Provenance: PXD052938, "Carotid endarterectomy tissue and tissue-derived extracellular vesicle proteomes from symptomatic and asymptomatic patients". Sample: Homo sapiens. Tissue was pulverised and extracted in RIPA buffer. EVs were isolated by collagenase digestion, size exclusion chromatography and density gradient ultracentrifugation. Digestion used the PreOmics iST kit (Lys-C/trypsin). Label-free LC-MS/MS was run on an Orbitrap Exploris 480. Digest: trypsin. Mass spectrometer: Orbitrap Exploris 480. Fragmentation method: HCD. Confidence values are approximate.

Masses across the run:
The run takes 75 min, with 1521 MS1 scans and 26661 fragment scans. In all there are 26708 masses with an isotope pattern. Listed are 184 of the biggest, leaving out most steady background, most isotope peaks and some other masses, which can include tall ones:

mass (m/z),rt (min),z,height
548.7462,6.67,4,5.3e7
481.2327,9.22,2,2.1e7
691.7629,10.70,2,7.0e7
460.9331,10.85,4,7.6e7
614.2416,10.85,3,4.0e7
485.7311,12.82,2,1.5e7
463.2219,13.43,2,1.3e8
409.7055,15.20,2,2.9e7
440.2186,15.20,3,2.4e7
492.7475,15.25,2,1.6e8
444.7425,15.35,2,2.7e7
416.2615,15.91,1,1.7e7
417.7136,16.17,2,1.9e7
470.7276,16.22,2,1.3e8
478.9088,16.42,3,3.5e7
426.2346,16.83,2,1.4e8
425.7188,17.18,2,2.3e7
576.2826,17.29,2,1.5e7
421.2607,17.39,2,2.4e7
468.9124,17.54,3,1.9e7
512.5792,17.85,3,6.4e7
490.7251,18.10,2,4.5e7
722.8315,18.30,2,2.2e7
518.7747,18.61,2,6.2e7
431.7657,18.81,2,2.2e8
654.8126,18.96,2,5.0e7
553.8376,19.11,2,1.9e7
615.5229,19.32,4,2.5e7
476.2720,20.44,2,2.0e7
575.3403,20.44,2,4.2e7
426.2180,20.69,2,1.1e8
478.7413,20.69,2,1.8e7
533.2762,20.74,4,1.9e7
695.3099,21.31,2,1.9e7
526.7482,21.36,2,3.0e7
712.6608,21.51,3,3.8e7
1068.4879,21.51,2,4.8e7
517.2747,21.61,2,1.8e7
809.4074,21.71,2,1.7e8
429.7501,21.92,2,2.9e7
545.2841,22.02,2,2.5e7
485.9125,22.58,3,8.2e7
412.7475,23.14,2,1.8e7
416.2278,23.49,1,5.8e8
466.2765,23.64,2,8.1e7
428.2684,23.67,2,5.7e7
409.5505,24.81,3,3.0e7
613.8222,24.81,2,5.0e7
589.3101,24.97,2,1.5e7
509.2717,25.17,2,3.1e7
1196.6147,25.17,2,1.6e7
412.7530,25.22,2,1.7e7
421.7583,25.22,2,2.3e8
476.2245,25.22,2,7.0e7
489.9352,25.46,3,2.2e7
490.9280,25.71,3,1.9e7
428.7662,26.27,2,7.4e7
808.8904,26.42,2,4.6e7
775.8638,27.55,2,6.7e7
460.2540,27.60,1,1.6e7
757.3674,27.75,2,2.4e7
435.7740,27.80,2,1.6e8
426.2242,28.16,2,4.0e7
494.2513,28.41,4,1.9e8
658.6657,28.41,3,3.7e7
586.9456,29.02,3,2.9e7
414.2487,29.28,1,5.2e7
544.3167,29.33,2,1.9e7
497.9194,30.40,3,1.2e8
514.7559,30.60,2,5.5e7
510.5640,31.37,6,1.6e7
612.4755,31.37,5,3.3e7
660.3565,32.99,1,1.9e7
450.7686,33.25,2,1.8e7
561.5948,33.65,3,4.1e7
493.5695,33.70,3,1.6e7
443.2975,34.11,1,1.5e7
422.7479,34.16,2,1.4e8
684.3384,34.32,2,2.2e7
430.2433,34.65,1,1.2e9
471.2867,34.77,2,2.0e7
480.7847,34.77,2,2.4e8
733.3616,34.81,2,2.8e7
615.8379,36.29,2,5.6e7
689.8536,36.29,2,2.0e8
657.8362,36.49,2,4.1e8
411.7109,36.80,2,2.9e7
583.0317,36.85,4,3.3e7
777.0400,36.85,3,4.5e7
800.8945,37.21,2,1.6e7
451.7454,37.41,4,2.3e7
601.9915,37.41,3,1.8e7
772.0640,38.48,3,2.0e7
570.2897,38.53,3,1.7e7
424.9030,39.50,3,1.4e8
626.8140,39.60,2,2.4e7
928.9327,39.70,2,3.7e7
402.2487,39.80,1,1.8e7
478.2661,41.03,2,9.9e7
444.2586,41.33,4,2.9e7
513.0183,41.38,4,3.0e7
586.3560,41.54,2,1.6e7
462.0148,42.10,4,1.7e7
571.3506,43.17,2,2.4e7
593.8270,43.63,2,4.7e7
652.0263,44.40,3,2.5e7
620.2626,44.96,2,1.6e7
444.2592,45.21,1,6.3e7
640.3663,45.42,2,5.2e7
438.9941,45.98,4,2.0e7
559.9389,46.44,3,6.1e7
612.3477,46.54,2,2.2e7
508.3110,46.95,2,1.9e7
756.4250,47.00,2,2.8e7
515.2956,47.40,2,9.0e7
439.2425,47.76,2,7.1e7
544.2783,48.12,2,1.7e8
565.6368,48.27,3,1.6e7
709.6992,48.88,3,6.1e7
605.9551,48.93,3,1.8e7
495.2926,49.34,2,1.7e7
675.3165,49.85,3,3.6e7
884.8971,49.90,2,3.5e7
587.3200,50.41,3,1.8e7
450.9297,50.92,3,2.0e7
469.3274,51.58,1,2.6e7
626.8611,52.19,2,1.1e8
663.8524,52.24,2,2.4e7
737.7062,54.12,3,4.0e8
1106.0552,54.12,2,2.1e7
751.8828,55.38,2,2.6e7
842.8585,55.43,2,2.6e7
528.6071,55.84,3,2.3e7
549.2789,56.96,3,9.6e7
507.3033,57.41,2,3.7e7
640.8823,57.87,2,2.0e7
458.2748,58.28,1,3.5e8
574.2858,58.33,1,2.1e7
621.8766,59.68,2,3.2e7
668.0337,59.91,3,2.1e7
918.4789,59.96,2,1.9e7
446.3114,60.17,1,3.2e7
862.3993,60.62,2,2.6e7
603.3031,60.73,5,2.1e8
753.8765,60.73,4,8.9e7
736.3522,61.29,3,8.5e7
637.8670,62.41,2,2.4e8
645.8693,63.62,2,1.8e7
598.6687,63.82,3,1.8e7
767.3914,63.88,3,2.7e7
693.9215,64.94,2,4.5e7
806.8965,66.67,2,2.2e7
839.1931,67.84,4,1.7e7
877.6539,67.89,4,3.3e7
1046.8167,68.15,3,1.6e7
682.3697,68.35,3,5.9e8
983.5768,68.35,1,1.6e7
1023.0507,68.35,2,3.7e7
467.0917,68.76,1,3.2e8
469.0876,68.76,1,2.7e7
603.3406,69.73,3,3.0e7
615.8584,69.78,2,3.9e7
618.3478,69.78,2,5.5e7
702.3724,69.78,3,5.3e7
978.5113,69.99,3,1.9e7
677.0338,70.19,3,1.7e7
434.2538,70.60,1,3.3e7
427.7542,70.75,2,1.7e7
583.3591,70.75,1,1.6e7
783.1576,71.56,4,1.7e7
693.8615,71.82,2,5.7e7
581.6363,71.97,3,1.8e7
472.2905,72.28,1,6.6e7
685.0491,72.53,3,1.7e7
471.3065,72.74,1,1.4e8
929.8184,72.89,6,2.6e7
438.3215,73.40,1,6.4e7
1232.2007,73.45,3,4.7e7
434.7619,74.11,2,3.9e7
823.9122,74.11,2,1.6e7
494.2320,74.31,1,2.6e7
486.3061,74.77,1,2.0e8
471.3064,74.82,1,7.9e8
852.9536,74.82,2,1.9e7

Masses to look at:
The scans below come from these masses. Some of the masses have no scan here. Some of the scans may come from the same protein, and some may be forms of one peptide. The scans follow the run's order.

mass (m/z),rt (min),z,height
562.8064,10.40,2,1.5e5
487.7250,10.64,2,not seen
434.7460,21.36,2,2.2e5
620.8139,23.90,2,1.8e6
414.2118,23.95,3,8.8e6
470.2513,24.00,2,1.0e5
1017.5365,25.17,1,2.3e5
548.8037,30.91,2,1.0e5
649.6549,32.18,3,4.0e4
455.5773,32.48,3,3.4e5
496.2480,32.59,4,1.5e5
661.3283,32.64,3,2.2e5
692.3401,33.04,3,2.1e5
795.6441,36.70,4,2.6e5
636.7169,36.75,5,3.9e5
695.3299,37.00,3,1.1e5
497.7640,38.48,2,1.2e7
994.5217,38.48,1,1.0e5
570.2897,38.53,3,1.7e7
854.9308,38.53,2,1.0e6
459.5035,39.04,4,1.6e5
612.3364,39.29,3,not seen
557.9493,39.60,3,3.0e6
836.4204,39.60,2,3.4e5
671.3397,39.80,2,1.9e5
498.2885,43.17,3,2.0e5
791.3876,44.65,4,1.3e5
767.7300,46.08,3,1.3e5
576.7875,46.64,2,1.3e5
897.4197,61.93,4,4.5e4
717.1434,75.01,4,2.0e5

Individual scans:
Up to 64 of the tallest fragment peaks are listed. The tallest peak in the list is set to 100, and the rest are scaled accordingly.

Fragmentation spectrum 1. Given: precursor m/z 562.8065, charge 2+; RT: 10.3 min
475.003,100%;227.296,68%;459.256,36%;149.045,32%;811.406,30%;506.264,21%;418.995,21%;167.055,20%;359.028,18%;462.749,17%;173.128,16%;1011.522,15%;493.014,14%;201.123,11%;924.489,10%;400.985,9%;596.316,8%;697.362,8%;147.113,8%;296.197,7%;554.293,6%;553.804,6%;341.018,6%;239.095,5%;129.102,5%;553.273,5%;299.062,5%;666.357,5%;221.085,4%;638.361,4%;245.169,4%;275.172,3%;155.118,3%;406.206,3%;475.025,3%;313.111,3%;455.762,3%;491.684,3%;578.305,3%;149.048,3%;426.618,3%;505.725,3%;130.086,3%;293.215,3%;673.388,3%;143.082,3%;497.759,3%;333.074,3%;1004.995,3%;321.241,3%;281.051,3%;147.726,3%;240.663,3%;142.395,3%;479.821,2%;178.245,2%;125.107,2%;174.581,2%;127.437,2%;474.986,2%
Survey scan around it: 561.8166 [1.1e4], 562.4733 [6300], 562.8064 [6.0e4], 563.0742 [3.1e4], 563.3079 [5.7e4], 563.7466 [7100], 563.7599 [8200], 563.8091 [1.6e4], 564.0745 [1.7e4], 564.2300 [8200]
Fragment matches: 147.113 y1; 275.172 y2; 459.256 y4; 596.316 y5; 697.362 y6; 811.406 y7; 406.206 y7++; 924.489 y8; 462.749 y8++; 1011.522 y9; 506.264 y9++; 201.123 b2; 666.357 b6; 129.102 y1-H2O; 130.086 y1-NH3; 578.305 y5-H2O; 296.197 b3-H2O; 173.128 a2; 638.361 a6; 553.804 parent-H2O++; 554.293 parent-NH3++
Proposed peptide: LSINTHPSQK (99%)
Source protein: Complement C3 (C3, P01024)

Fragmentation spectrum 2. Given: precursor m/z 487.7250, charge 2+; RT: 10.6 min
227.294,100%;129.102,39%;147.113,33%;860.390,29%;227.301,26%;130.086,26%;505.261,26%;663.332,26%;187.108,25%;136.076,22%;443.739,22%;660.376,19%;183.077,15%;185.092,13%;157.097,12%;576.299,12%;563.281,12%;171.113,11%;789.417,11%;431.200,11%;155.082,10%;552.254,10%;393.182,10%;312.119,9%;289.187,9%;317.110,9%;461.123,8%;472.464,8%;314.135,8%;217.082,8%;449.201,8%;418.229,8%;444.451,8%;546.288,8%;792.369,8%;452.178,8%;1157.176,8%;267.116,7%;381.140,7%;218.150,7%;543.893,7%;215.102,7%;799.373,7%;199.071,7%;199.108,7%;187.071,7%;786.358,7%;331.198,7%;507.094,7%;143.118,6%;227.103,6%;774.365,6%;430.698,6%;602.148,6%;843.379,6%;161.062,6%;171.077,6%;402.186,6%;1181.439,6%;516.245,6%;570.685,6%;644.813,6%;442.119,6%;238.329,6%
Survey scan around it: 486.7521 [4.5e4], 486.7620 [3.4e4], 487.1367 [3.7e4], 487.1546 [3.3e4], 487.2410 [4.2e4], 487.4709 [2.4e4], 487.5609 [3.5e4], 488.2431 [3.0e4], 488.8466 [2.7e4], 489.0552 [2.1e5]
Fragment matches: 147.113 y1; 218.150 y2; 289.187 y3; 418.229 y4; 505.261 y5; 576.299 y6; 663.332 y7; 792.369 y8; 183.077 b2; 312.119 b3; 129.102 y1-H2O; 130.086 y1-NH3; 774.365 y8-H2O; 381.140 b4-H2O; 452.178 b5-H2O; 155.082 a2
Proposed peptide: (-17.03)-QAESASEAAK (99%)
Source protein: B-cell receptor-associated protein 31 (BCAP31, P51572)

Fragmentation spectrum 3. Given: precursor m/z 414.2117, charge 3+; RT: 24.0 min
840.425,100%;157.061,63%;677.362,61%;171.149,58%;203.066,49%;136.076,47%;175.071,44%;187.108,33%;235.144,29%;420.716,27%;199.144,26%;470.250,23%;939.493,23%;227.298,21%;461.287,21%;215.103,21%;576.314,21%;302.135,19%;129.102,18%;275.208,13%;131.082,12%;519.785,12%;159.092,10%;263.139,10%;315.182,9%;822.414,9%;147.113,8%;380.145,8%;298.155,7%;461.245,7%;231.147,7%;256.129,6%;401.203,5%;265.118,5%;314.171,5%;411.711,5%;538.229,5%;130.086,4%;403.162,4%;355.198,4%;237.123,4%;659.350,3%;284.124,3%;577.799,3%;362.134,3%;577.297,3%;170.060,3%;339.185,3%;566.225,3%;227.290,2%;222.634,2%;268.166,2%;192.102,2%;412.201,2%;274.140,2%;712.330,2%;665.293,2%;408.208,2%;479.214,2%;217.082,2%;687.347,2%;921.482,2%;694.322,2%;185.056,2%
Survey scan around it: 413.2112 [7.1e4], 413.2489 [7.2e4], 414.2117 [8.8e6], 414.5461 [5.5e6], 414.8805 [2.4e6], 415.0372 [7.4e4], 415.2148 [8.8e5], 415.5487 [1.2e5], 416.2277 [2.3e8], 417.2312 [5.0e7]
Fragment matches: 147.113 y1; 275.208 y2; 461.287 y3; 231.147 y3++; 576.314 y4; 677.362 y5; 339.185 y5++; 840.425 y6; 420.716 y6++; 939.493 y7; 470.250 y7++; 519.785 y8++; 577.297 y9++; 203.066 b2; 302.135 b3; 401.203 b4; 129.102 y1-H2O; 130.086 y1-NH3; 222.634 y3-NH3++; 659.350 y5-H2O; 822.414 y6-H2O; 411.711 y6-H2O++; 412.201 y6-NH3++; 921.482 y7-H2O; 461.245 y7-H2O++; 185.056 b2-H2O; 284.124 b3-H2O; 175.071 a2; 274.140 a3; 408.208 parent-H2O+++; 171.149 VV-CO internal; 187.108 DV-CO internal; 199.144 VV internal; 215.103 DV internal; 217.082 TD internal; 235.144 VY-CO internal; 237.123 YT-CO internal; 263.139 VY internal; 265.118 YT internal; 314.171 DVV internal; 315.182 WK internal; 362.134 YTD-H2O internal; 380.145 YTD internal; 403.162 TDW internal; 479.214 VYTD internal; 566.225 YTDW internal; 136.076 Y immonium; 159.092 W immonium; 577.799 y9++ 13C
Proposed peptide: SDVVYTDWKK (99%)
Source protein: Alpha-1-acid glycoprotein 1 (ORM1, P02763)

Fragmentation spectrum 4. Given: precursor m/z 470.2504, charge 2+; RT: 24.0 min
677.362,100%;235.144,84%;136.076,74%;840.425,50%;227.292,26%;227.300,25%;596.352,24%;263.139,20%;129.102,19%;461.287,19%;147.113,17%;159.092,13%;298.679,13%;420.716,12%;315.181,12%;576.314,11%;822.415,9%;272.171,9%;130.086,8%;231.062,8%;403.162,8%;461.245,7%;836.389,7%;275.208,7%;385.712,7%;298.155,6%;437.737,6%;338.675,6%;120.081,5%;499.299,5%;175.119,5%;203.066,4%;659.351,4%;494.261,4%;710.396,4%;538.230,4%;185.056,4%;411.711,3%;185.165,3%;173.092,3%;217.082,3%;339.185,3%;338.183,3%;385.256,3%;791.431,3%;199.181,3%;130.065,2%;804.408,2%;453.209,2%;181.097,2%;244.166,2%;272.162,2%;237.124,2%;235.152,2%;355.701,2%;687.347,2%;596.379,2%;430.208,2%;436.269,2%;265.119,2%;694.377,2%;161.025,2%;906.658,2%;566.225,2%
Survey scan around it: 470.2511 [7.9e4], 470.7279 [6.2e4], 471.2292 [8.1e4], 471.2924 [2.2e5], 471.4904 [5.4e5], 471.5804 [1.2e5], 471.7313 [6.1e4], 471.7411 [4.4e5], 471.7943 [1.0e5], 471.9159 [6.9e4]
Compared with scan 3, this peptide measures about 301.13 Da lighter. Recurring here: that scan's y1, y2, y3, y4, y5, y5++, y6 and y6++.
Fragment matches: 147.113 y1; 275.208 y2; 461.287 y3; 576.314 y4; 677.362 y5; 339.185 y5++; 840.425 y6; 420.716 y6++; 263.139 b2; 129.102 y1-H2O; 130.086 y1-NH3; 659.351 y5-H2O; 822.415 y6-H2O; 411.711 y6-H2O++; 235.144 a2; 461.245 parent-H2O++; 217.082 TD internal; 237.124 YT-CO internal; 265.119 YT internal; 315.181 WK internal; 403.162 TDW internal; 430.208 DWK internal; 566.225 YTDW internal; 136.076 Y immonium; 159.092 W immonium
Proposed peptide: VYTDWKK (99%)
Source protein: Alpha-1-acid glycoprotein 1 (ORM1, P02763)

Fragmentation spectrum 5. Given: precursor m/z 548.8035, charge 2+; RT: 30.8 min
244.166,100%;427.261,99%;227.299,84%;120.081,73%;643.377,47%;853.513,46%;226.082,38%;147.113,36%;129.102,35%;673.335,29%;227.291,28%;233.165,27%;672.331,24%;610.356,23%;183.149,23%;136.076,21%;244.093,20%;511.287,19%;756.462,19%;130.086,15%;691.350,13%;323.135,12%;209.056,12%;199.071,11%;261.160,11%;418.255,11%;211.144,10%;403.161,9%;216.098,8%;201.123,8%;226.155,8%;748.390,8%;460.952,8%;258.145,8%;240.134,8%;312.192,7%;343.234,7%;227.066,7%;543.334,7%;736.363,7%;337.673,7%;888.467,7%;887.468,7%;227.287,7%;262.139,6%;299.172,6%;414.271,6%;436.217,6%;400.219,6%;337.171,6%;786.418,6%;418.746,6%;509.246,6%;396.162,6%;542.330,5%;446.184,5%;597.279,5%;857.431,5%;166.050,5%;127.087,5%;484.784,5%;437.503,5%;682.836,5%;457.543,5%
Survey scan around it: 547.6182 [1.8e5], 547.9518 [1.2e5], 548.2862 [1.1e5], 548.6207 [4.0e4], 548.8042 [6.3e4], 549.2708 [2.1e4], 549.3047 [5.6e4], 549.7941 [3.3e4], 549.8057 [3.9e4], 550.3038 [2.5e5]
Fragment matches: 147.113 y1; 244.166 y2; 343.234 y3; 414.271 y4; 542.330 y5; 643.377 y6; 756.462 y7; 853.513 y8; 427.261 y8++; 244.093 b2; 129.102 y1-H2O; 130.086 y1-NH3; 226.155 y2-H2O; 418.255 y8-H2O++; 418.746 y8-NH3++; 226.082 b2-H2O; 227.066 b2-NH3; 323.135 b3-H2O; 436.217 b4-H2O; 736.363 b7-H2O; 216.098 a2; 183.149 PL-CO internal; 211.144 PL internal; 299.172 QAV internal; 312.192 PLT internal; 400.219 TQAV internal; 511.287 PLTQA internal; 610.356 PLTQAV internal
Proposed peptide: ENPLTQAVPK (99%)
Source protein: Complement component C7 (C7, P10643)

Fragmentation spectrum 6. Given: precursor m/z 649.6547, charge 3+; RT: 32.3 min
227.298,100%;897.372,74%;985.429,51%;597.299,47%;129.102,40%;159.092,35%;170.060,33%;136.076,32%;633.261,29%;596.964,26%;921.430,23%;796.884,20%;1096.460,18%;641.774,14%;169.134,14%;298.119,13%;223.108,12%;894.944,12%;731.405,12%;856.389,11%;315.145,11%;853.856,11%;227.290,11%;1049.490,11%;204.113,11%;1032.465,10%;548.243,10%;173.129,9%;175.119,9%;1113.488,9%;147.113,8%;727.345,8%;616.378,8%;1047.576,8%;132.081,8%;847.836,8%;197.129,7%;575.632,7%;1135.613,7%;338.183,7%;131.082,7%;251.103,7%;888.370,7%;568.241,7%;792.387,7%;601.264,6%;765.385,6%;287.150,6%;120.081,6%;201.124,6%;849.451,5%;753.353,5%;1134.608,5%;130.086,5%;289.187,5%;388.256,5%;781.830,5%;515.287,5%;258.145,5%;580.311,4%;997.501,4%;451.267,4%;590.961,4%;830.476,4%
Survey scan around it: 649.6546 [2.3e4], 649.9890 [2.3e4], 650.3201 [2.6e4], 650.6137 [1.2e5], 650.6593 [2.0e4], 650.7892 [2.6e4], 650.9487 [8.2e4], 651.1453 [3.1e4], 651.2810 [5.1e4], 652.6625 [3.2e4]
Fragment matches: 147.113 y1; 616.378 y5; 731.405 y6; 830.476 y7; 796.884 y14++; 894.944 y16++; 596.964 y16+++; 129.102 y1-H2O; 130.086 y1-NH3; 131.082 a2; 597.299 y16+++ 13C
Proposed peptide: GTPVAQM(+15.99)TEDAVDAERLK (90%)
Source protein: Complement C3 (C3, P01024)

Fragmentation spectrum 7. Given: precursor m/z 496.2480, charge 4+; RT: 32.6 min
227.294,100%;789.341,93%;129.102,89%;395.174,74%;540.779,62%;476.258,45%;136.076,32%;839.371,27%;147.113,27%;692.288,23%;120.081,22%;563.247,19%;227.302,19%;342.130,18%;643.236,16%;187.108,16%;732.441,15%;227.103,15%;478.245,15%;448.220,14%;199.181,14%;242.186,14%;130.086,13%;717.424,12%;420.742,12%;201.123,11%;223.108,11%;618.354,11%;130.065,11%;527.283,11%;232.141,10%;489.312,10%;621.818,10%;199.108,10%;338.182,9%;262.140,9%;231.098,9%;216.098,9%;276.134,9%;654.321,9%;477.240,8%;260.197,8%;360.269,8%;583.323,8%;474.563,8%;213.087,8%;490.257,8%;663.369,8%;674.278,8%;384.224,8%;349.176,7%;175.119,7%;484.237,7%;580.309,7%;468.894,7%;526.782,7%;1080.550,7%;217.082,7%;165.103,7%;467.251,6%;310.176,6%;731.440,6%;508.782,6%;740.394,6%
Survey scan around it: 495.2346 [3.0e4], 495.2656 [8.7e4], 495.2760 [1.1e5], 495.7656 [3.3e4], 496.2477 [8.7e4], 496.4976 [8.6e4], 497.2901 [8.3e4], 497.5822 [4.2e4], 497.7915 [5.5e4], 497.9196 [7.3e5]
Fragment matches: 147.113 y1; 262.140 y2; 448.220 y3; 563.247 y4; 692.288 y5; 789.341 y6; 395.174 y6++; 242.186 b2; 476.258 b8++; 1080.550 b9; 540.779 b9++; 129.102 y1-H2O; 130.086 y1-NH3; 216.098 y3-NH3++; 674.278 y5-H2O; 467.251 b8-H2O++; 342.130 PED internal; 643.236 PEDWD internal
Proposed peptide: IKPHLM(+15.99)SQELPEDWDK (99%)
Source protein: Protein disulfide-isomerase (P4HB, P07237)

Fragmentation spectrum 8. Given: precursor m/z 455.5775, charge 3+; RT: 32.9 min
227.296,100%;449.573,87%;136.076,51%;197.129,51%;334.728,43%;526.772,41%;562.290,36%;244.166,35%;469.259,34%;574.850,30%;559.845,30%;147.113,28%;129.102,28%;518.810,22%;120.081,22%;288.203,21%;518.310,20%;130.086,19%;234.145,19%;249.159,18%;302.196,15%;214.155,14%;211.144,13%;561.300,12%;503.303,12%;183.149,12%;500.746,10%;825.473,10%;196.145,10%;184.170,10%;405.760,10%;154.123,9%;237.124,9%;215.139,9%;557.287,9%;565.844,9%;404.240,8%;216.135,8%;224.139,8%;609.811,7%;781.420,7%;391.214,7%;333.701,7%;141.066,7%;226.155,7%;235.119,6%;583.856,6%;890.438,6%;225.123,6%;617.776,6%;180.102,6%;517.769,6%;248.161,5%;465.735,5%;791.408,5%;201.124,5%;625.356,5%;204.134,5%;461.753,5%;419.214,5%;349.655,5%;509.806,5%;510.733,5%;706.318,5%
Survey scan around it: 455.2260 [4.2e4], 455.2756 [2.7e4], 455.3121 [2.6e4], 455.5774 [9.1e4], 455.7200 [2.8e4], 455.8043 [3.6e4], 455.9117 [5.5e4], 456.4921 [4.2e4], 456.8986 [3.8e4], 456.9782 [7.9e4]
Fragment matches: 147.113 y1; 234.145 y2; 333.701 y5++; 781.420 y6; 391.214 y6++; 469.259 y8++; 526.772 y9++; 562.290 y10++; 609.811 b11++; 129.102 y1-H2O; 130.086 y1-NH3; 216.135 y2-H2O; 517.769 y9-H2O++; 224.139 b2-H2O; 225.123 b2-NH3; 419.214 b8-H2O++; 500.746 b9-H2O++; 557.287 b10-H2O++; 214.155 a2; 449.573 parent-H2O+++; 136.076 Y immonium
Proposed peptide: QLAN(+0.98)GVDRYISK (99%)
Source protein: Complement C3 (C3, P01024)

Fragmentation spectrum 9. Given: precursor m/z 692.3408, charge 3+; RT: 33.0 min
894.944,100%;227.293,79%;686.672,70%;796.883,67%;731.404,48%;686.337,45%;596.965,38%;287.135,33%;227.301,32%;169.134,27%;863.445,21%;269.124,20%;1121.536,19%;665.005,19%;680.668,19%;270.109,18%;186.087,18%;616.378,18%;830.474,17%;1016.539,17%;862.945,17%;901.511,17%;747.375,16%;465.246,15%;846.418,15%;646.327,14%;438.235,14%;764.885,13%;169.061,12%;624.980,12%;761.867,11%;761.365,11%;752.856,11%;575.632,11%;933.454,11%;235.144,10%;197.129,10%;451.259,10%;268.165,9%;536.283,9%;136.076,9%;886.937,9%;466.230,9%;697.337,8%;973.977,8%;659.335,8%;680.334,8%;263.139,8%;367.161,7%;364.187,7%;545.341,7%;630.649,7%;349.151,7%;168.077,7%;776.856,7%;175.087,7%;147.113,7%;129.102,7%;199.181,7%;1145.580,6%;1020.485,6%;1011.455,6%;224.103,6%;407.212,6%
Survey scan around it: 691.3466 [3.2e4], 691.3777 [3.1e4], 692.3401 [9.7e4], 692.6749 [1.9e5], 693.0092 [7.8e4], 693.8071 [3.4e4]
Against scan 6, the neutral mass is about 128.06 Da heavier. The peaks in common include scan 6's y1, y5, y6, y7, y14++, y16++ and y16+++.
Fragment matches: 147.113 y1; 545.341 y4; 616.378 y5; 731.404 y6; 830.474 y7; 901.511 y8; 451.259 y8++; 1016.539 y9; 1145.580 y10; 697.337 y12++; 761.365 y13++; 796.883 y14++; 846.418 y15++; 894.944 y16++; 596.965 y16+++; 630.649 y17+++; 973.977 y18++; 186.087 b2; 287.135 b3; 129.102 y1-H2O; 752.856 y13-NH3++; 764.885 y14-CH4SO++; 862.945 y16-CH4SO++; 168.077 b2-H2O; 169.061 b2-NH3; 269.124 b3-H2O; 270.109 b3-NH3; 367.161 b4-NH3; 465.246 b5-H2O; 466.230 b5-NH3; 536.283 b6-H2O; 686.337 parent-H2O+++; 686.672 parent-NH3+++; 169.134 PV-CO internal; 197.129 PV internal; 268.165 PVA internal; 761.867 y13++ 13C; 863.445 y16-CH4SO++ 13C
Proposed peptide: QGTPVAQM(+15.99)TEDAVDAERLK (99%)
Source protein: Complement C3 (C3, P01024)

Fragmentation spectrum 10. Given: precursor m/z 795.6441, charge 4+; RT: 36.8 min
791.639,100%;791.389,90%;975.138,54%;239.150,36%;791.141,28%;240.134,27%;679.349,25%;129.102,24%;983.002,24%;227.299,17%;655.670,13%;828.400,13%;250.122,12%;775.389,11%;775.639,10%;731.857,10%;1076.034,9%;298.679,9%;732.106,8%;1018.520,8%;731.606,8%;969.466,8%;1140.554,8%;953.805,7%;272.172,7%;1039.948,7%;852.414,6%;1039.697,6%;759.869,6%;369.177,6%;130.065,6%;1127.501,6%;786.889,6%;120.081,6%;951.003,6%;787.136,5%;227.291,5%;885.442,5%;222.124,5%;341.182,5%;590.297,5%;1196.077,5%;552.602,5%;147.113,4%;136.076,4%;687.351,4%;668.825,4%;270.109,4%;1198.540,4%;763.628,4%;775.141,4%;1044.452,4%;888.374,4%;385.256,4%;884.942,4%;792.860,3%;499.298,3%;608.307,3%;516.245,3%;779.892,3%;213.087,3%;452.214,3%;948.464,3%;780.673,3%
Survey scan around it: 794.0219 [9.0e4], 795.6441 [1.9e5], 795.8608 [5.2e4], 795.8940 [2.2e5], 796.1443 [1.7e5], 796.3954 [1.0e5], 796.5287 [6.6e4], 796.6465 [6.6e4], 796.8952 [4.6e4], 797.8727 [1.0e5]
Fragment matches: 147.113 y1; 759.869 y13++; 828.400 y14++; 552.602 y14+++; 884.942 y15++; 590.297 y15+++; 983.002 y17++; 655.670 y17+++; 1018.520 y18++; 679.349 y18+++; 1076.034 y19++; 1140.554 y20++; 852.414 y22+++; 885.442 y23+++; 975.138 y26+++; 731.606 y26++++; 763.628 y27++++; 129.102 y1-H2O; 951.003 y17-CH4SO++; 1196.077 y21-NH3++; 239.150 b2-H2O; 240.134 b2-NH3; 120.081 b2-H2O++; 452.214 b4-NH3; 608.307 b6-NH3; 1127.501 b10-NH3; 1198.540 b11-NH3; 791.141 parent-H2O++++; 791.389 parent-NH3++++; 213.087 PD internal; 270.109 PDG internal; 341.182 KPD internal; 369.177 PDGV internal; 516.245 PDGVF internal; 731.857 y26++++ 13C; 732.106 y26++++ 13C2; 791.639 parent-NH3++++ 13C
Proposed peptide: QKPDGVFQEDAPVIHQEM(+15.99)IGGLRNNNEK (90%)
Source protein: Complement C3 (C3, P01024)

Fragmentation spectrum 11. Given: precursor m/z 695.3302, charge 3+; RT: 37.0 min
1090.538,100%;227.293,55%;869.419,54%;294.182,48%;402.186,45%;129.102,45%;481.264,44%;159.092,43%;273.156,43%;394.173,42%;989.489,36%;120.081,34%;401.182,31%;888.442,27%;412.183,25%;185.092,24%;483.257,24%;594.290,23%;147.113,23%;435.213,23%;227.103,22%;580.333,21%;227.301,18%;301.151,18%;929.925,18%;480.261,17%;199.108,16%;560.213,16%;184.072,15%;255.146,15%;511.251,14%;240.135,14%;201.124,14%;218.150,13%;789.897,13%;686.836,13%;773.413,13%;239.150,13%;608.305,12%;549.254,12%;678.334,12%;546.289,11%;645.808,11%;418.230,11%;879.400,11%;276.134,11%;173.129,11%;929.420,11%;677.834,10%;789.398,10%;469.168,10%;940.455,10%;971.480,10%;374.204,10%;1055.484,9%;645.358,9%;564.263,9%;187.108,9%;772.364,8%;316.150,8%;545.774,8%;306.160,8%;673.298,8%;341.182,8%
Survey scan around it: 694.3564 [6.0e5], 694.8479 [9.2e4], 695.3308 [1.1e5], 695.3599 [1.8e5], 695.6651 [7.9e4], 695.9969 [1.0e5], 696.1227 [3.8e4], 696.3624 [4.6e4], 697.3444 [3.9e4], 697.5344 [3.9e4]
Fragment matches: 560.213 y4; 673.298 y5; 772.364 y6; 869.419 y7; 435.213 y7++; 940.455 y8; 1055.484 y9; 239.150 b2-H2O; 240.135 b2-NH3; 120.081 b2-H2O++; 608.305 b6-NH3
Proposed peptide: QKPDGVFQEDAPVIHQEM(+15.99) (65%); else QKPDGVFQEDAPVIH(+15.99)QEM (25%)
The site of the modification is ambiguous.
Source protein: Complement C3 (C3, P01024)

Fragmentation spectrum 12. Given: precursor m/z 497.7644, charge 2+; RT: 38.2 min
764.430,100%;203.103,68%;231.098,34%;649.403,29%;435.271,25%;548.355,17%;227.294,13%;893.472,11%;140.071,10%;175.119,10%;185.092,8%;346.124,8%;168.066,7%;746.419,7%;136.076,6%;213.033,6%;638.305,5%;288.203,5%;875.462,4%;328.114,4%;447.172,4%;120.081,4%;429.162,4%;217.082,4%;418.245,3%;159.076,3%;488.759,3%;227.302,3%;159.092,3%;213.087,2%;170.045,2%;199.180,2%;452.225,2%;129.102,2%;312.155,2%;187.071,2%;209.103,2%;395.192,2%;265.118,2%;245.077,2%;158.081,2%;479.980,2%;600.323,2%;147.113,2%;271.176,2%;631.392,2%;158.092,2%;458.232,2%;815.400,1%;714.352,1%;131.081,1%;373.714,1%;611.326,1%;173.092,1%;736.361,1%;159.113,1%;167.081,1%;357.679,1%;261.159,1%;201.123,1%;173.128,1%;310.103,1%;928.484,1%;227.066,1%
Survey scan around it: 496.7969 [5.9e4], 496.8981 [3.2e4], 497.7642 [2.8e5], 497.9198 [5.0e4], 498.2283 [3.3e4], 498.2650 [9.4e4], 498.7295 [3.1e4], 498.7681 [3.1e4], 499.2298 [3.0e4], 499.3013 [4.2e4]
Fragment matches: 175.119 y1; 288.203 y2; 435.271 y3; 548.355 y4; 649.403 y5; 764.430 y6; 893.472 y7; 231.098 b2; 346.124 b3; 447.172 b4; 158.092 y1-NH3; 271.176 y2-NH3; 418.245 y3-NH3; 631.392 y5-H2O; 746.419 y6-H2O; 373.714 y6-H2O++; 875.462 y7-H2O; 213.087 b2-H2O; 328.114 b3-H2O; 429.162 b4-H2O; 203.103 a2; 488.759 parent-H2O++; 217.082 DT internal; 227.066 ED-H2O internal; 245.077 ED internal; 261.159 IF internal; 120.081 F immonium
Proposed peptide: TEDTIFLR (99%)
Source protein: Alpha-1-acid glycoprotein 1 (ORM1, P02763) (or a close relative)

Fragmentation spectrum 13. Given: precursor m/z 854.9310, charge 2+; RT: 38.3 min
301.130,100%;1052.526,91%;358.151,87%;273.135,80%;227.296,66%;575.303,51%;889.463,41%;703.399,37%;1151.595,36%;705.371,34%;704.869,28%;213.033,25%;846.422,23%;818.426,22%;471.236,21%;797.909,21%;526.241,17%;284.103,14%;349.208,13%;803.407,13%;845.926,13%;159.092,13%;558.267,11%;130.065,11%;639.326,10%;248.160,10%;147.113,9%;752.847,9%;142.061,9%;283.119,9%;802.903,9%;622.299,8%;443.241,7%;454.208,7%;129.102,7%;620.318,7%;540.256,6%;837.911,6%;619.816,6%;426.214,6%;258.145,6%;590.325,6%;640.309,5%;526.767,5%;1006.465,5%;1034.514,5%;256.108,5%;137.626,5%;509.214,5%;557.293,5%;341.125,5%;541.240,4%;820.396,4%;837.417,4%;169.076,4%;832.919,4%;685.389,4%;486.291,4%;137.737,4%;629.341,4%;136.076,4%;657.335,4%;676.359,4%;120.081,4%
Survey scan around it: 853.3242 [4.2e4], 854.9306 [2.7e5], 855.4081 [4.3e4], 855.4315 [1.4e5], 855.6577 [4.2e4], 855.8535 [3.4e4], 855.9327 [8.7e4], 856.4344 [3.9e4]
Fragment matches: 147.113 y1; 248.160 y2; 349.208 y3; 575.303 y5; 703.399 y6; 818.426 y7; 889.463 y8; 1052.526 y9; 526.767 y9++; 1151.595 y10; 619.816 y11++; 676.359 y12++; 704.869 y13++; 797.909 y14++; 301.130 b2; 358.151 b3; 471.236 b4; 558.267 b5; 657.335 b6; 820.396 b7; 1006.465 b9; 129.102 y1-H2O; 557.293 y5-H2O; 685.389 y6-H2O; 1034.514 y9-H2O; 283.119 b2-H2O; 284.103 b2-NH3; 341.125 b3-NH3; 454.208 b4-NH3; 540.256 b5-H2O; 541.240 b5-NH3; 639.326 b6-H2O; 640.309 b6-NH3; 273.135 a2; 443.241 a4; 629.341 a6; 845.926 parent-H2O++; 846.422 parent-NH3++; 258.145 GLS internal; 136.076 Y immonium; 159.092 W immonium; 620.318 y11++ 13C; 705.371 y13++ 13C
Proposed peptide: NWGLSVYADKPETTK (99%)
Source protein: Alpha-1-acid glycoprotein 1 (ORM1, P02763)

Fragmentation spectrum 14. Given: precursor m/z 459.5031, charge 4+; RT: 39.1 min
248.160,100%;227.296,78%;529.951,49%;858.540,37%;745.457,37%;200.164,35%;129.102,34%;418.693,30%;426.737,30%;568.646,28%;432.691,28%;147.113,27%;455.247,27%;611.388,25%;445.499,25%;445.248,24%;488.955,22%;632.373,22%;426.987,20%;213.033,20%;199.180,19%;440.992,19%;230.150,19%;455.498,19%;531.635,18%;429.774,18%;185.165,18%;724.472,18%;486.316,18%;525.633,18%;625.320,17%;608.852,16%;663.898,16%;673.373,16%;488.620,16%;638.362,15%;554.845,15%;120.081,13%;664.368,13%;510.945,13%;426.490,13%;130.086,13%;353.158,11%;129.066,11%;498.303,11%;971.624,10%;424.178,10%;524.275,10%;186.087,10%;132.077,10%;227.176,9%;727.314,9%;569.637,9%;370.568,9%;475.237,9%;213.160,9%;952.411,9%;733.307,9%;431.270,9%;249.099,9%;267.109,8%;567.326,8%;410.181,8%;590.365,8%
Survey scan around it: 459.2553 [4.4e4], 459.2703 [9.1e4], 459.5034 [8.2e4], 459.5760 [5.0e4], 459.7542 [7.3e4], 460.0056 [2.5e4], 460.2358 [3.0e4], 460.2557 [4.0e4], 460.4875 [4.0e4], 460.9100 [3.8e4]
Fragment matches: 147.113 y1; 248.160 y2; 632.373 y5; 745.457 y6; 858.540 y7; 429.774 y7++; 971.624 y8; 486.316 y8++; 554.845 y9++; 590.365 y10++; 663.898 y11++; 488.620 y12+++; 531.635 y13+++; 445.248 y15++++; 727.314 b7; 432.691 b8++; 529.951 b14+++; 129.102 y1-H2O; 130.086 y1-NH3; 230.150 y2-H2O; 424.178 b8-NH3++; 455.247 parent-NH3++++; 186.087 GQ internal; 199.180 LL-CO internal; 227.176 LL internal; 249.099 EH-H2O internal; 267.109 EH internal; 498.303 ILRD internal; 120.081 F immonium; 445.499 y15++++ 13C; 455.498 parent-NH3++++ 13C; 488.955 y12+++ 13C
Proposed peptide: GGQEHFAHLLILRDTK (99%)
Source protein: Alpha-1-acid glycoprotein 1 (ORM1, P02763)

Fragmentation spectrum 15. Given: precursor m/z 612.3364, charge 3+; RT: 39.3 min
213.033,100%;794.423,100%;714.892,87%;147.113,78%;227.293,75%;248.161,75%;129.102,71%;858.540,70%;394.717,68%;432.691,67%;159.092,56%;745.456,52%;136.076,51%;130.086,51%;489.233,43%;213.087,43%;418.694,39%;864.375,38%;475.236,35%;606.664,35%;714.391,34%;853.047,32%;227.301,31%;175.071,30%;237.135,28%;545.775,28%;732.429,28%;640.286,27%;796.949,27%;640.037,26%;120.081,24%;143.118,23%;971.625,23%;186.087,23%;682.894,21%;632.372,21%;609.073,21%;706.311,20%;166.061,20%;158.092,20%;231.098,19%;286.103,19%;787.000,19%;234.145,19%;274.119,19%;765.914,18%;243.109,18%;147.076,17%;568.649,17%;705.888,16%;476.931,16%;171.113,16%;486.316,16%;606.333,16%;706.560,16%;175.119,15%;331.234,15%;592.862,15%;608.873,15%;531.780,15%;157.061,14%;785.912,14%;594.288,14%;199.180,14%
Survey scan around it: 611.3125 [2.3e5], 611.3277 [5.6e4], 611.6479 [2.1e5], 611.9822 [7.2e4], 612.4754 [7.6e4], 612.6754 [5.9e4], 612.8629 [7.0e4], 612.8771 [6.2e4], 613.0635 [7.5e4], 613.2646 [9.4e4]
Same neutral mass as scan 14, in a different charge state and at about the same time. Shared peaks include that scan's b8++, y1, y2, y5, y6, y7, y8 and y8++.
Fragment matches: 147.113 y1; 248.161 y2; 632.372 y5; 745.456 y6; 858.540 y7; 971.625 y8; 486.316 y8++; 732.429 y12++; 796.949 y13++; 243.109 b3; 864.375 b8; 432.691 b8++; 489.233 b9++; 545.775 b10++; 794.423 b14++; 129.102 y1-H2O; 130.086 y1-NH3; 785.912 b14-NH3++; 606.333 parent-H2O+++; 606.664 parent-NH3+++; 120.081 F immonium
Proposed peptide: GGQEHFAHLLILRDTK (99%)
Source protein: Alpha-1-acid glycoprotein 1 (ORM1, P02763)

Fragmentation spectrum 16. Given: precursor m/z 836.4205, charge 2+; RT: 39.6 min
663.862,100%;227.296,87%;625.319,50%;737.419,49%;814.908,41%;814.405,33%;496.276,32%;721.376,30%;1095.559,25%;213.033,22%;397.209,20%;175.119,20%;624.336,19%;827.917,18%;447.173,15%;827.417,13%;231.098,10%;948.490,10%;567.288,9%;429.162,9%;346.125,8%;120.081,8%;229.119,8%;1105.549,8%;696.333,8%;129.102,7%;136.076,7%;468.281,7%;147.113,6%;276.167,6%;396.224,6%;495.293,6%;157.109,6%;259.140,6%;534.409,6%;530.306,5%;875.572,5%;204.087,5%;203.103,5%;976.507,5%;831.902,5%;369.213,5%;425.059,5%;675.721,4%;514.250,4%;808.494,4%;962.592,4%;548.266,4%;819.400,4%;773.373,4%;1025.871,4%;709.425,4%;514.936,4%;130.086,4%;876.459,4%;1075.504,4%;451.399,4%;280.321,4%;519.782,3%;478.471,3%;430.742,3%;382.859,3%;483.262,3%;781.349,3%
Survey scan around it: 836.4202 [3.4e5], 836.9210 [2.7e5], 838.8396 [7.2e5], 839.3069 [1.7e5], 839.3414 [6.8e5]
Against scan 12, the neutral mass is about 677.31 Da heavier. Recurring here: scan 12's b2, b3, b4 and y1.
Fragment matches: 175.119 y1; 276.167 y2; 567.288 y4; 696.333 y5; 483.262 y7++; 663.862 y10++; 721.376 y11++; 231.098 b2; 346.125 b3; 447.173 b4; 976.507 b8; 1105.549 b9; 157.109 y1-H2O; 259.140 y2-NH3; 948.490 y7-NH3; 1095.559 y8-NH3; 429.162 b4-H2O; 203.103 a2; 827.417 parent-H2O++; 120.081 F immonium; 136.076 Y immonium; 827.917 parent-H2O++ 13C
Proposed peptide: TEDTIFLREYQTR (99%)
Source protein: Alpha-1-acid glycoprotein 1 (ORM1, P02763) (or a close relative)

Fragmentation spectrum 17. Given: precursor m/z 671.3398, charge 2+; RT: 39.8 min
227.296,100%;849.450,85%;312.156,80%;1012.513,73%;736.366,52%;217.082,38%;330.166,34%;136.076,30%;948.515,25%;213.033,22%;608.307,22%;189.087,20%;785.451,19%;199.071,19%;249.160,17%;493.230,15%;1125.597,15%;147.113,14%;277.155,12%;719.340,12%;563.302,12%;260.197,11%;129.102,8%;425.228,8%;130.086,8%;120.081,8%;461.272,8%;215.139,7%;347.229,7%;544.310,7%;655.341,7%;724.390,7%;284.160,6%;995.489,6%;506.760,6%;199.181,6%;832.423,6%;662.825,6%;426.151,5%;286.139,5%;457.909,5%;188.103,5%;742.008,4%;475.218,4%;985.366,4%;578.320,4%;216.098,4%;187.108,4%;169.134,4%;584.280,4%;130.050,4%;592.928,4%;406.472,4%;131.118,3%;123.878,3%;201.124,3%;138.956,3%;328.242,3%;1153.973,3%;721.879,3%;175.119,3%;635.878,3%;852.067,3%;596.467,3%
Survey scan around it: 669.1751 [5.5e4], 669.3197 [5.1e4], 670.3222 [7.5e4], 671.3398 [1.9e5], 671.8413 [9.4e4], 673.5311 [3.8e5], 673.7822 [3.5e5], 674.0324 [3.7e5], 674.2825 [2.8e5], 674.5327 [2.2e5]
Fragment matches: 147.113 y1; 260.197 y2; 347.229 y3; 461.272 y4; 608.307 y5; 736.366 y6; 849.450 y7; 425.228 y7++; 1012.513 y8; 506.760 y8++; 1125.597 y9; 563.302 y9++; 217.082 b2; 330.166 b3; 493.230 b4; 129.102 y1-H2O; 130.086 y1-NH3; 544.310 y5-CH4SO; 719.340 y6-NH3; 785.451 y7-CH4SO; 832.423 y7-NH3; 948.515 y8-CH4SO; 995.489 y8-NH3; 199.071 b2-H2O; 312.156 b3-H2O; 475.218 b4-H2O; 189.087 a2; 662.825 parent-NH3++; 201.124 SL internal; 215.139 TL internal; 249.160 LY-CO internal; 277.155 LY internal; 136.076 Y immonium
Proposed peptide: N(+0.98)TLYLQM(+15.99)NSLK (99%)
Source protein: Immunoglobulin heavy variable 3-15 (IGHV3-15, A0A0B4J1V0)

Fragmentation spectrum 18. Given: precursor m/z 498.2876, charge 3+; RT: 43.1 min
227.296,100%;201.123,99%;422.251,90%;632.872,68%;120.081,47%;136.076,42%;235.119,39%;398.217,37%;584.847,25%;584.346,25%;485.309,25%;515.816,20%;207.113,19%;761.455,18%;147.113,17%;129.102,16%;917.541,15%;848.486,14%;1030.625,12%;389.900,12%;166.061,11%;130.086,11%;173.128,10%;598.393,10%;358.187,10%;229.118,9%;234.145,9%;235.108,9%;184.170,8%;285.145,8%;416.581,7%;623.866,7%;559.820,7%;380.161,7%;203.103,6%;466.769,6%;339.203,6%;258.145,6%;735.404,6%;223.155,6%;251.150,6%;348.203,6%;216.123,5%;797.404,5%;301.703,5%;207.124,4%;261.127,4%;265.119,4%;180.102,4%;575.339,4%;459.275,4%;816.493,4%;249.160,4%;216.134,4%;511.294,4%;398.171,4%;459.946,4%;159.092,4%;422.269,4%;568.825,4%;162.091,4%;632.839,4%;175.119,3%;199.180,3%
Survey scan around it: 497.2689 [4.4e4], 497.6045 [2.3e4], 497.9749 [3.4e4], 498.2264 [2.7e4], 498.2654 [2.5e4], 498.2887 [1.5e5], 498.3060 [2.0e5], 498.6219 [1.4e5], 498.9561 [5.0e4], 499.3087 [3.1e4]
Fragment matches: 147.113 y1; 234.145 y2; 301.703 y5++; 816.493 y7; 917.541 y8; 459.275 y8++; 1030.625 y9; 515.816 y9++; 584.346 y10++; 389.900 y10+++; 632.872 y11++; 422.251 y11+++; 459.946 y12+++; 229.118 b2; 129.102 y1-H2O; 130.086 y1-NH3; 216.134 y2-H2O; 575.339 y10-H2O++; 623.866 y11-H2O++; 201.123 a2; 348.203 LPH internal; 584.847 y10++ 13C
Proposed peptide: DLPHITVDRLVSK (99%)
Source protein: Matrilysin (MMP7, P09237)
Apparently also in the isolation window: FSYLPIQK (2+, m/z 498.28): 235.108 b2; 398.171 b3; 485.309 y4; 598.393 y5; 761.455 y6; 848.486 y7

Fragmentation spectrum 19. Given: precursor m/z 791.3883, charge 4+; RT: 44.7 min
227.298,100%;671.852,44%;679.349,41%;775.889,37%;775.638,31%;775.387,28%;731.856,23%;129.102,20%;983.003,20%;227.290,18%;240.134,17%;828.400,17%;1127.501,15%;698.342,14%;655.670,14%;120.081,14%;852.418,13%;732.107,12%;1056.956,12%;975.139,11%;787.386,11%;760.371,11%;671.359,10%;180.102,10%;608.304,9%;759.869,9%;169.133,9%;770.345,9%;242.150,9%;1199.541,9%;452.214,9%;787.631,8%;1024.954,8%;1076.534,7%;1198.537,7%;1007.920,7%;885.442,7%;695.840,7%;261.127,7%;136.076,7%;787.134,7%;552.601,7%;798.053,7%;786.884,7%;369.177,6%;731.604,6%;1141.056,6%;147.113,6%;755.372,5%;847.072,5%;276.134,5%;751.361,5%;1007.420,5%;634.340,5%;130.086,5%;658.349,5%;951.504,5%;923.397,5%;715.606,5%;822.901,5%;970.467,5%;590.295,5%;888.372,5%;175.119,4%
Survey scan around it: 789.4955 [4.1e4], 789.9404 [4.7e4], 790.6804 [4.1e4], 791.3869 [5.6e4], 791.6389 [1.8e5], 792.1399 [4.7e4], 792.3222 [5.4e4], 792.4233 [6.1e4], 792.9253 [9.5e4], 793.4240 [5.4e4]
Compared with scan 10, the neutral mass is about 17.02 Da lighter. Shared peaks include scan 10's y15+++, y17++, y17+++, y18+++, y22+++, y23+++, y26+++ and y26++++.
Fragment matches: 147.113 y1; 695.840 y12++; 759.869 y13++; 828.400 y14++; 552.601 y14+++; 590.295 y15+++; 983.003 y17++; 655.670 y17+++; 679.349 y18+++; 852.418 y22+++; 885.442 y23+++; 975.139 y26+++; 731.604 y26++++; 240.134 b2; 452.214 b4; 608.304 b6; 755.372 b7; 1127.501 b10; 1198.537 b11; 822.901 b15++; 129.102 y1-H2O; 130.086 y1-NH3; 751.361 y13-NH3++; 775.387 parent-CH4SO++++; 786.884 parent-H2O++++; 787.134 parent-NH3++++; 369.177 PDGV internal; 120.081 F immonium; 760.371 y13++ 13C; 775.638 parent-CH4SO++++ 13C; 775.889 parent-CH4SO++++ 13C2; 787.386 parent-NH3++++ 13C; 787.631 parent-NH3++++ 13C2; 1199.541 b11 13C
Proposed peptide: (-17.03)-QKPDGVFQEDAPVIHQEM(+15.99)IGGLRNNNEK (90%)
Source protein: Complement C3 (C3, P01024)

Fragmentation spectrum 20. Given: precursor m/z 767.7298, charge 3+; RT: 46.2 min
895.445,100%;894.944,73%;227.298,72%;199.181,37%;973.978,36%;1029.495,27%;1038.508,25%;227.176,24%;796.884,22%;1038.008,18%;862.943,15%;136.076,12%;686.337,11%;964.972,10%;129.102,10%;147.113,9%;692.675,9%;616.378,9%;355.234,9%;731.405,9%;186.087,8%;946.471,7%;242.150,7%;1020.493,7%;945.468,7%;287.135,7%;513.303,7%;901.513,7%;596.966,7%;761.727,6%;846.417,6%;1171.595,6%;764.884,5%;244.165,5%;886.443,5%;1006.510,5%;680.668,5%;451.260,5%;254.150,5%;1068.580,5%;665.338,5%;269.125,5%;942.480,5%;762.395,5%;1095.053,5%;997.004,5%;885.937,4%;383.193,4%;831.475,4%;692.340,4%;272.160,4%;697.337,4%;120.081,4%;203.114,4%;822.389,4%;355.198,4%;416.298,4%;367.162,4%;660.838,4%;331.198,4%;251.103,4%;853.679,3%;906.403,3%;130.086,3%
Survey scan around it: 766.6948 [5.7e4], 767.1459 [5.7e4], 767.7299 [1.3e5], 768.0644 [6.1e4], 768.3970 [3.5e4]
Compared with scan 9, this peptide measures about 226.17 Da heavier. Recurring here: scan 9's y6, y8, y8++, y12++, y14++, y15++, y16++ and y18++. Moved by the same mass: scan 9's b3 to 513.303 (b5 here).
Fragment matches: 147.113 y1; 416.298 y3; 616.378 y5; 731.405 y6; 901.513 y8; 451.260 y8++; 697.337 y12++; 796.884 y14++; 846.417 y15++; 894.944 y16++; 945.468 y17++; 973.978 y18++; 1038.008 y19++; 692.340 y19+++; 227.176 b2; 355.234 b3; 513.303 b5; 129.102 y1-H2O; 130.086 y1-NH3; 665.338 y12-CH4SO++; 764.884 y14-CH4SO++; 862.943 y16-CH4SO++; 885.937 y16-H2O++; 964.972 y18-H2O++; 1029.495 y19-NH3++; 199.181 a2; 761.727 parent-H2O+++; 186.087 QG internal; 242.150 LQ internal; 269.125 QGT-H2O internal; 287.135 QGT internal; 355.198 GTPV internal; 692.675 y19+++ 13C; 886.443 y16-H2O++ 13C; 895.445 y16++ 13C; 1038.508 y19++ 13C
Proposed peptide: LLQGTPVAQM(+15.99)TEDAVDAERLK (99%)
Source protein: Complement C3 (C3, P01024)

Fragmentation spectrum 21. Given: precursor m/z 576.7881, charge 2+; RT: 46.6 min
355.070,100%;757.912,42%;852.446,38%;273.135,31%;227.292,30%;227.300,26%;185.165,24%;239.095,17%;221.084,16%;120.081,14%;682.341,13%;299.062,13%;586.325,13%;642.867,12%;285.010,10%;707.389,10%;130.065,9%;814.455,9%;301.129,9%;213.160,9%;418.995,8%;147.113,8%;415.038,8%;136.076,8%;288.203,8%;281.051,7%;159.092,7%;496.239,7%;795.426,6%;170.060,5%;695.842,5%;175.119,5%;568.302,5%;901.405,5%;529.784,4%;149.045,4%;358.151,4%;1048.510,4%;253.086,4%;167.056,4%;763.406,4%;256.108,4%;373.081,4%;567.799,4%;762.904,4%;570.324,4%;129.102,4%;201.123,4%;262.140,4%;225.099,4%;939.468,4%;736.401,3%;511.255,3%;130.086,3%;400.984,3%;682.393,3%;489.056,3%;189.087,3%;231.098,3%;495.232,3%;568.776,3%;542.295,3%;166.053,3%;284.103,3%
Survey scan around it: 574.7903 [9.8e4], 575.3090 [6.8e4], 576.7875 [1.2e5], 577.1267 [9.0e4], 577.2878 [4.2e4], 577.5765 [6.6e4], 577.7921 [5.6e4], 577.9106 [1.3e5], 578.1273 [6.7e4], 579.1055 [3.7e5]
Against scan 13, the neutral mass is about 556.29 Da lighter. The peaks in common include scan 13's b2, b3 and y1. Moved by the same mass: that scan's y7 to 262.140 (y2 here), y9 to 496.239 (y4 here).
Fragment matches: 147.113 y1; 262.140 y2; 496.239 y4; 682.341 y6; 795.426 y7; 852.446 y8; 301.129 b2; 358.151 b3; 129.102 y1-H2O; 130.086 y1-NH3; 511.255 y9-NH3++; 284.103 b2-NH3; 273.135 a2; 136.076 Y immonium; 159.092 W immonium
Proposed peptide: NWGLSVYADK (99%)
Source protein: Alpha-1-acid glycoprotein 1 (ORM1, P02763)

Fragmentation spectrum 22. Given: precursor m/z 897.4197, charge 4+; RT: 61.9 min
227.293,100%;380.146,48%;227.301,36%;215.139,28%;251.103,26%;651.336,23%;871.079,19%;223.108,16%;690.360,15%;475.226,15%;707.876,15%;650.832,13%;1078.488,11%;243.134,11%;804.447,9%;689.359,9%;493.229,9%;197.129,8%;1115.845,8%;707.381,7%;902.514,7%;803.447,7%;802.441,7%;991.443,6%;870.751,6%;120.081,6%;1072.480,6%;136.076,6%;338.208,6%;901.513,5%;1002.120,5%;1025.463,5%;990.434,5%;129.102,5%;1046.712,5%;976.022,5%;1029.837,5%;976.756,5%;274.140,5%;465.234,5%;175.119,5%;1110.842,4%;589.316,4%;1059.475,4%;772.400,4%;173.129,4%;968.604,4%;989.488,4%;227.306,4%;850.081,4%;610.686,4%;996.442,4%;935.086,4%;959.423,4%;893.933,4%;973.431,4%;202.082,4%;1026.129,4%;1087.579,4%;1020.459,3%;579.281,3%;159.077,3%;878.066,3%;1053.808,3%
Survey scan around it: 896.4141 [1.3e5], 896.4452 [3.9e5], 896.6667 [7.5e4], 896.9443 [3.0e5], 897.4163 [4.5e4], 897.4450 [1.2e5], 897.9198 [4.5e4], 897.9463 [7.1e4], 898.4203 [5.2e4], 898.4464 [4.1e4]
Fragment matches: -
Proposed peptide: no reliable match

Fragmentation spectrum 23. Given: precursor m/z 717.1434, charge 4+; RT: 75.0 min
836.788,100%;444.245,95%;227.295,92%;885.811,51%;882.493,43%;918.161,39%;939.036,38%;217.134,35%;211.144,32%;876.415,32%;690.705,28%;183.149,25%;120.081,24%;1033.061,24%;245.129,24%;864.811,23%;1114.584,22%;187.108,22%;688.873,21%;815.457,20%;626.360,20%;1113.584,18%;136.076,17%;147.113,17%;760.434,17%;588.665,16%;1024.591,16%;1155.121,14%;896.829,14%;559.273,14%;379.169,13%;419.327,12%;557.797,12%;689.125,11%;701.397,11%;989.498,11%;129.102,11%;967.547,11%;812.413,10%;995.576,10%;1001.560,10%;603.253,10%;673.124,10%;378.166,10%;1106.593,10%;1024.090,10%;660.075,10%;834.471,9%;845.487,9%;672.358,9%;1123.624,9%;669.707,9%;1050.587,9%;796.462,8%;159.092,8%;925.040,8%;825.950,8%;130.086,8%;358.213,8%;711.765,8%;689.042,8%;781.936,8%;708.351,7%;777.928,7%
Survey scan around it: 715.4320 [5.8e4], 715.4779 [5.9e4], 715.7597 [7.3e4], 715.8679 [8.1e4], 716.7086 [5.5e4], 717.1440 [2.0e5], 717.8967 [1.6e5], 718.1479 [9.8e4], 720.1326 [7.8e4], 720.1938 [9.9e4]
Fragment matches: 147.113 y1; 444.245 y4; 559.273 y5; 672.358 y6; 876.415 y8; 989.498 y9; 690.705 y18+++; 836.788 y22+++; 885.811 y23+++; 918.161 y24+++; 688.873 y24++++; 211.144 b2; 358.213 b3; 796.462 b7; 825.950 b14++; 882.493 b15++; 588.665 b15+++; 939.036 b16++; 626.360 b16+++; 995.576 b17++; 1024.090 b18++; 129.102 y1-H2O; 130.086 y1-NH3; 812.413 y8-CH4SO; 183.149 a2; 217.134 PF-CO internal; 245.129 PF internal; 120.081 F immonium; 689.125 y24++++ 13C; 1024.591 b18++ 13C
Proposed peptide: LPFPIIDDRNRELAILLGM(+15.99)LDPAEK (99%)
Source protein: Peroxiredoxin-6 (PRDX6, P30041)

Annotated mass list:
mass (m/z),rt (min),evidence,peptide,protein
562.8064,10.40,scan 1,LSINTHPSQK,C3
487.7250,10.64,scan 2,(-17.03)-QAESASEAAK,BCAP31
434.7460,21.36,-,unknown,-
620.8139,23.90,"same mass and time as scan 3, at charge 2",SDVVYTDWKK,ORM1
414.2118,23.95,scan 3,SDVVYTDWKK,ORM1
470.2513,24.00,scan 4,VYTDWKK,ORM1
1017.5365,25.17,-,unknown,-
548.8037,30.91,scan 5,ENPLTQAVPK,C7
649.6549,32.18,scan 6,GTPVAQM(+15.99)TEDAVDAERLK,C3
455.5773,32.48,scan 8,QLAN(+0.98)GVDRYISK,C3
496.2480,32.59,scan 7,IKPHLM(+15.99)SQELPEDWDK,P4HB
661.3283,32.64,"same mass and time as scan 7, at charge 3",IKPHLM(+15.99)SQELPEDWDK,P4HB
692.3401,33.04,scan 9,QGTPVAQM(+15.99)TEDAVDAERLK,C3
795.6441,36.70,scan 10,QKPDGVFQEDAPVIHQEM(+15.99)IGGLRNNNEK,C3
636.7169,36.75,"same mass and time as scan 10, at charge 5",QKPDGVFQEDAPVIHQEM(+15.99)IGGLRNNNEK,C3
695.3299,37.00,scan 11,QKPDGVFQEDAPVIHQEM(+15.99) (site uncertain),C3
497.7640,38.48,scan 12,TEDTIFLR,ORM1 (or a close relative)
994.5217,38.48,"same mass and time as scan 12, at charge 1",TEDTIFLR,ORM1 (or a close relative)
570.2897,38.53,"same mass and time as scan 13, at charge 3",NWGLSVYADKPETTK,ORM1
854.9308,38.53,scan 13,NWGLSVYADKPETTK,ORM1
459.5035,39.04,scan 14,GGQEHFAHLLILRDTK,ORM1
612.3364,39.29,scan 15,GGQEHFAHLLILRDTK,ORM1
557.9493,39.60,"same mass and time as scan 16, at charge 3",TEDTIFLREYQTR,ORM1 (or a close relative)
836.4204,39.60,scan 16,TEDTIFLREYQTR,ORM1 (or a close relative)
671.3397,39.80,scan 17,N(+0.98)TLYLQM(+15.99)NSLK,IGHV3-15
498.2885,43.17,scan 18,DLPHITVDRLVSK,MMP7
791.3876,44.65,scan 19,(-17.03)-QKPDGVFQEDAPVIHQEM(+15.99)IGGLRNNNEK,C3
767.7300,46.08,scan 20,LLQGTPVAQM(+15.99)TEDAVDAERLK,C3
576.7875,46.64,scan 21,NWGLSVYADK,ORM1
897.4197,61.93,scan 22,unknown,-
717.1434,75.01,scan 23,LPFPIIDDRNRELAILLGM(+15.99)LDPAEK,PRDX6

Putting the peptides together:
- Scans 1, 6, 8, 9, 10, 11, 19 and 20: 7 peptides of Complement C3 (C3, P01024). These scans cover residues 409-418, 981-1001, 1112-1139 and 1420-1431 of its 1663 residues.
- Scans 3, 4, 12, 13, 14, 15, 16 and 21: 7 peptides of Alpha-1-acid glycoprotein 1 (ORM1, P02763). These scans cover residues 74-86, 111-126, 139-153 and 171-180 of its 201 residues. 2 of the peptides could also come from a close relative.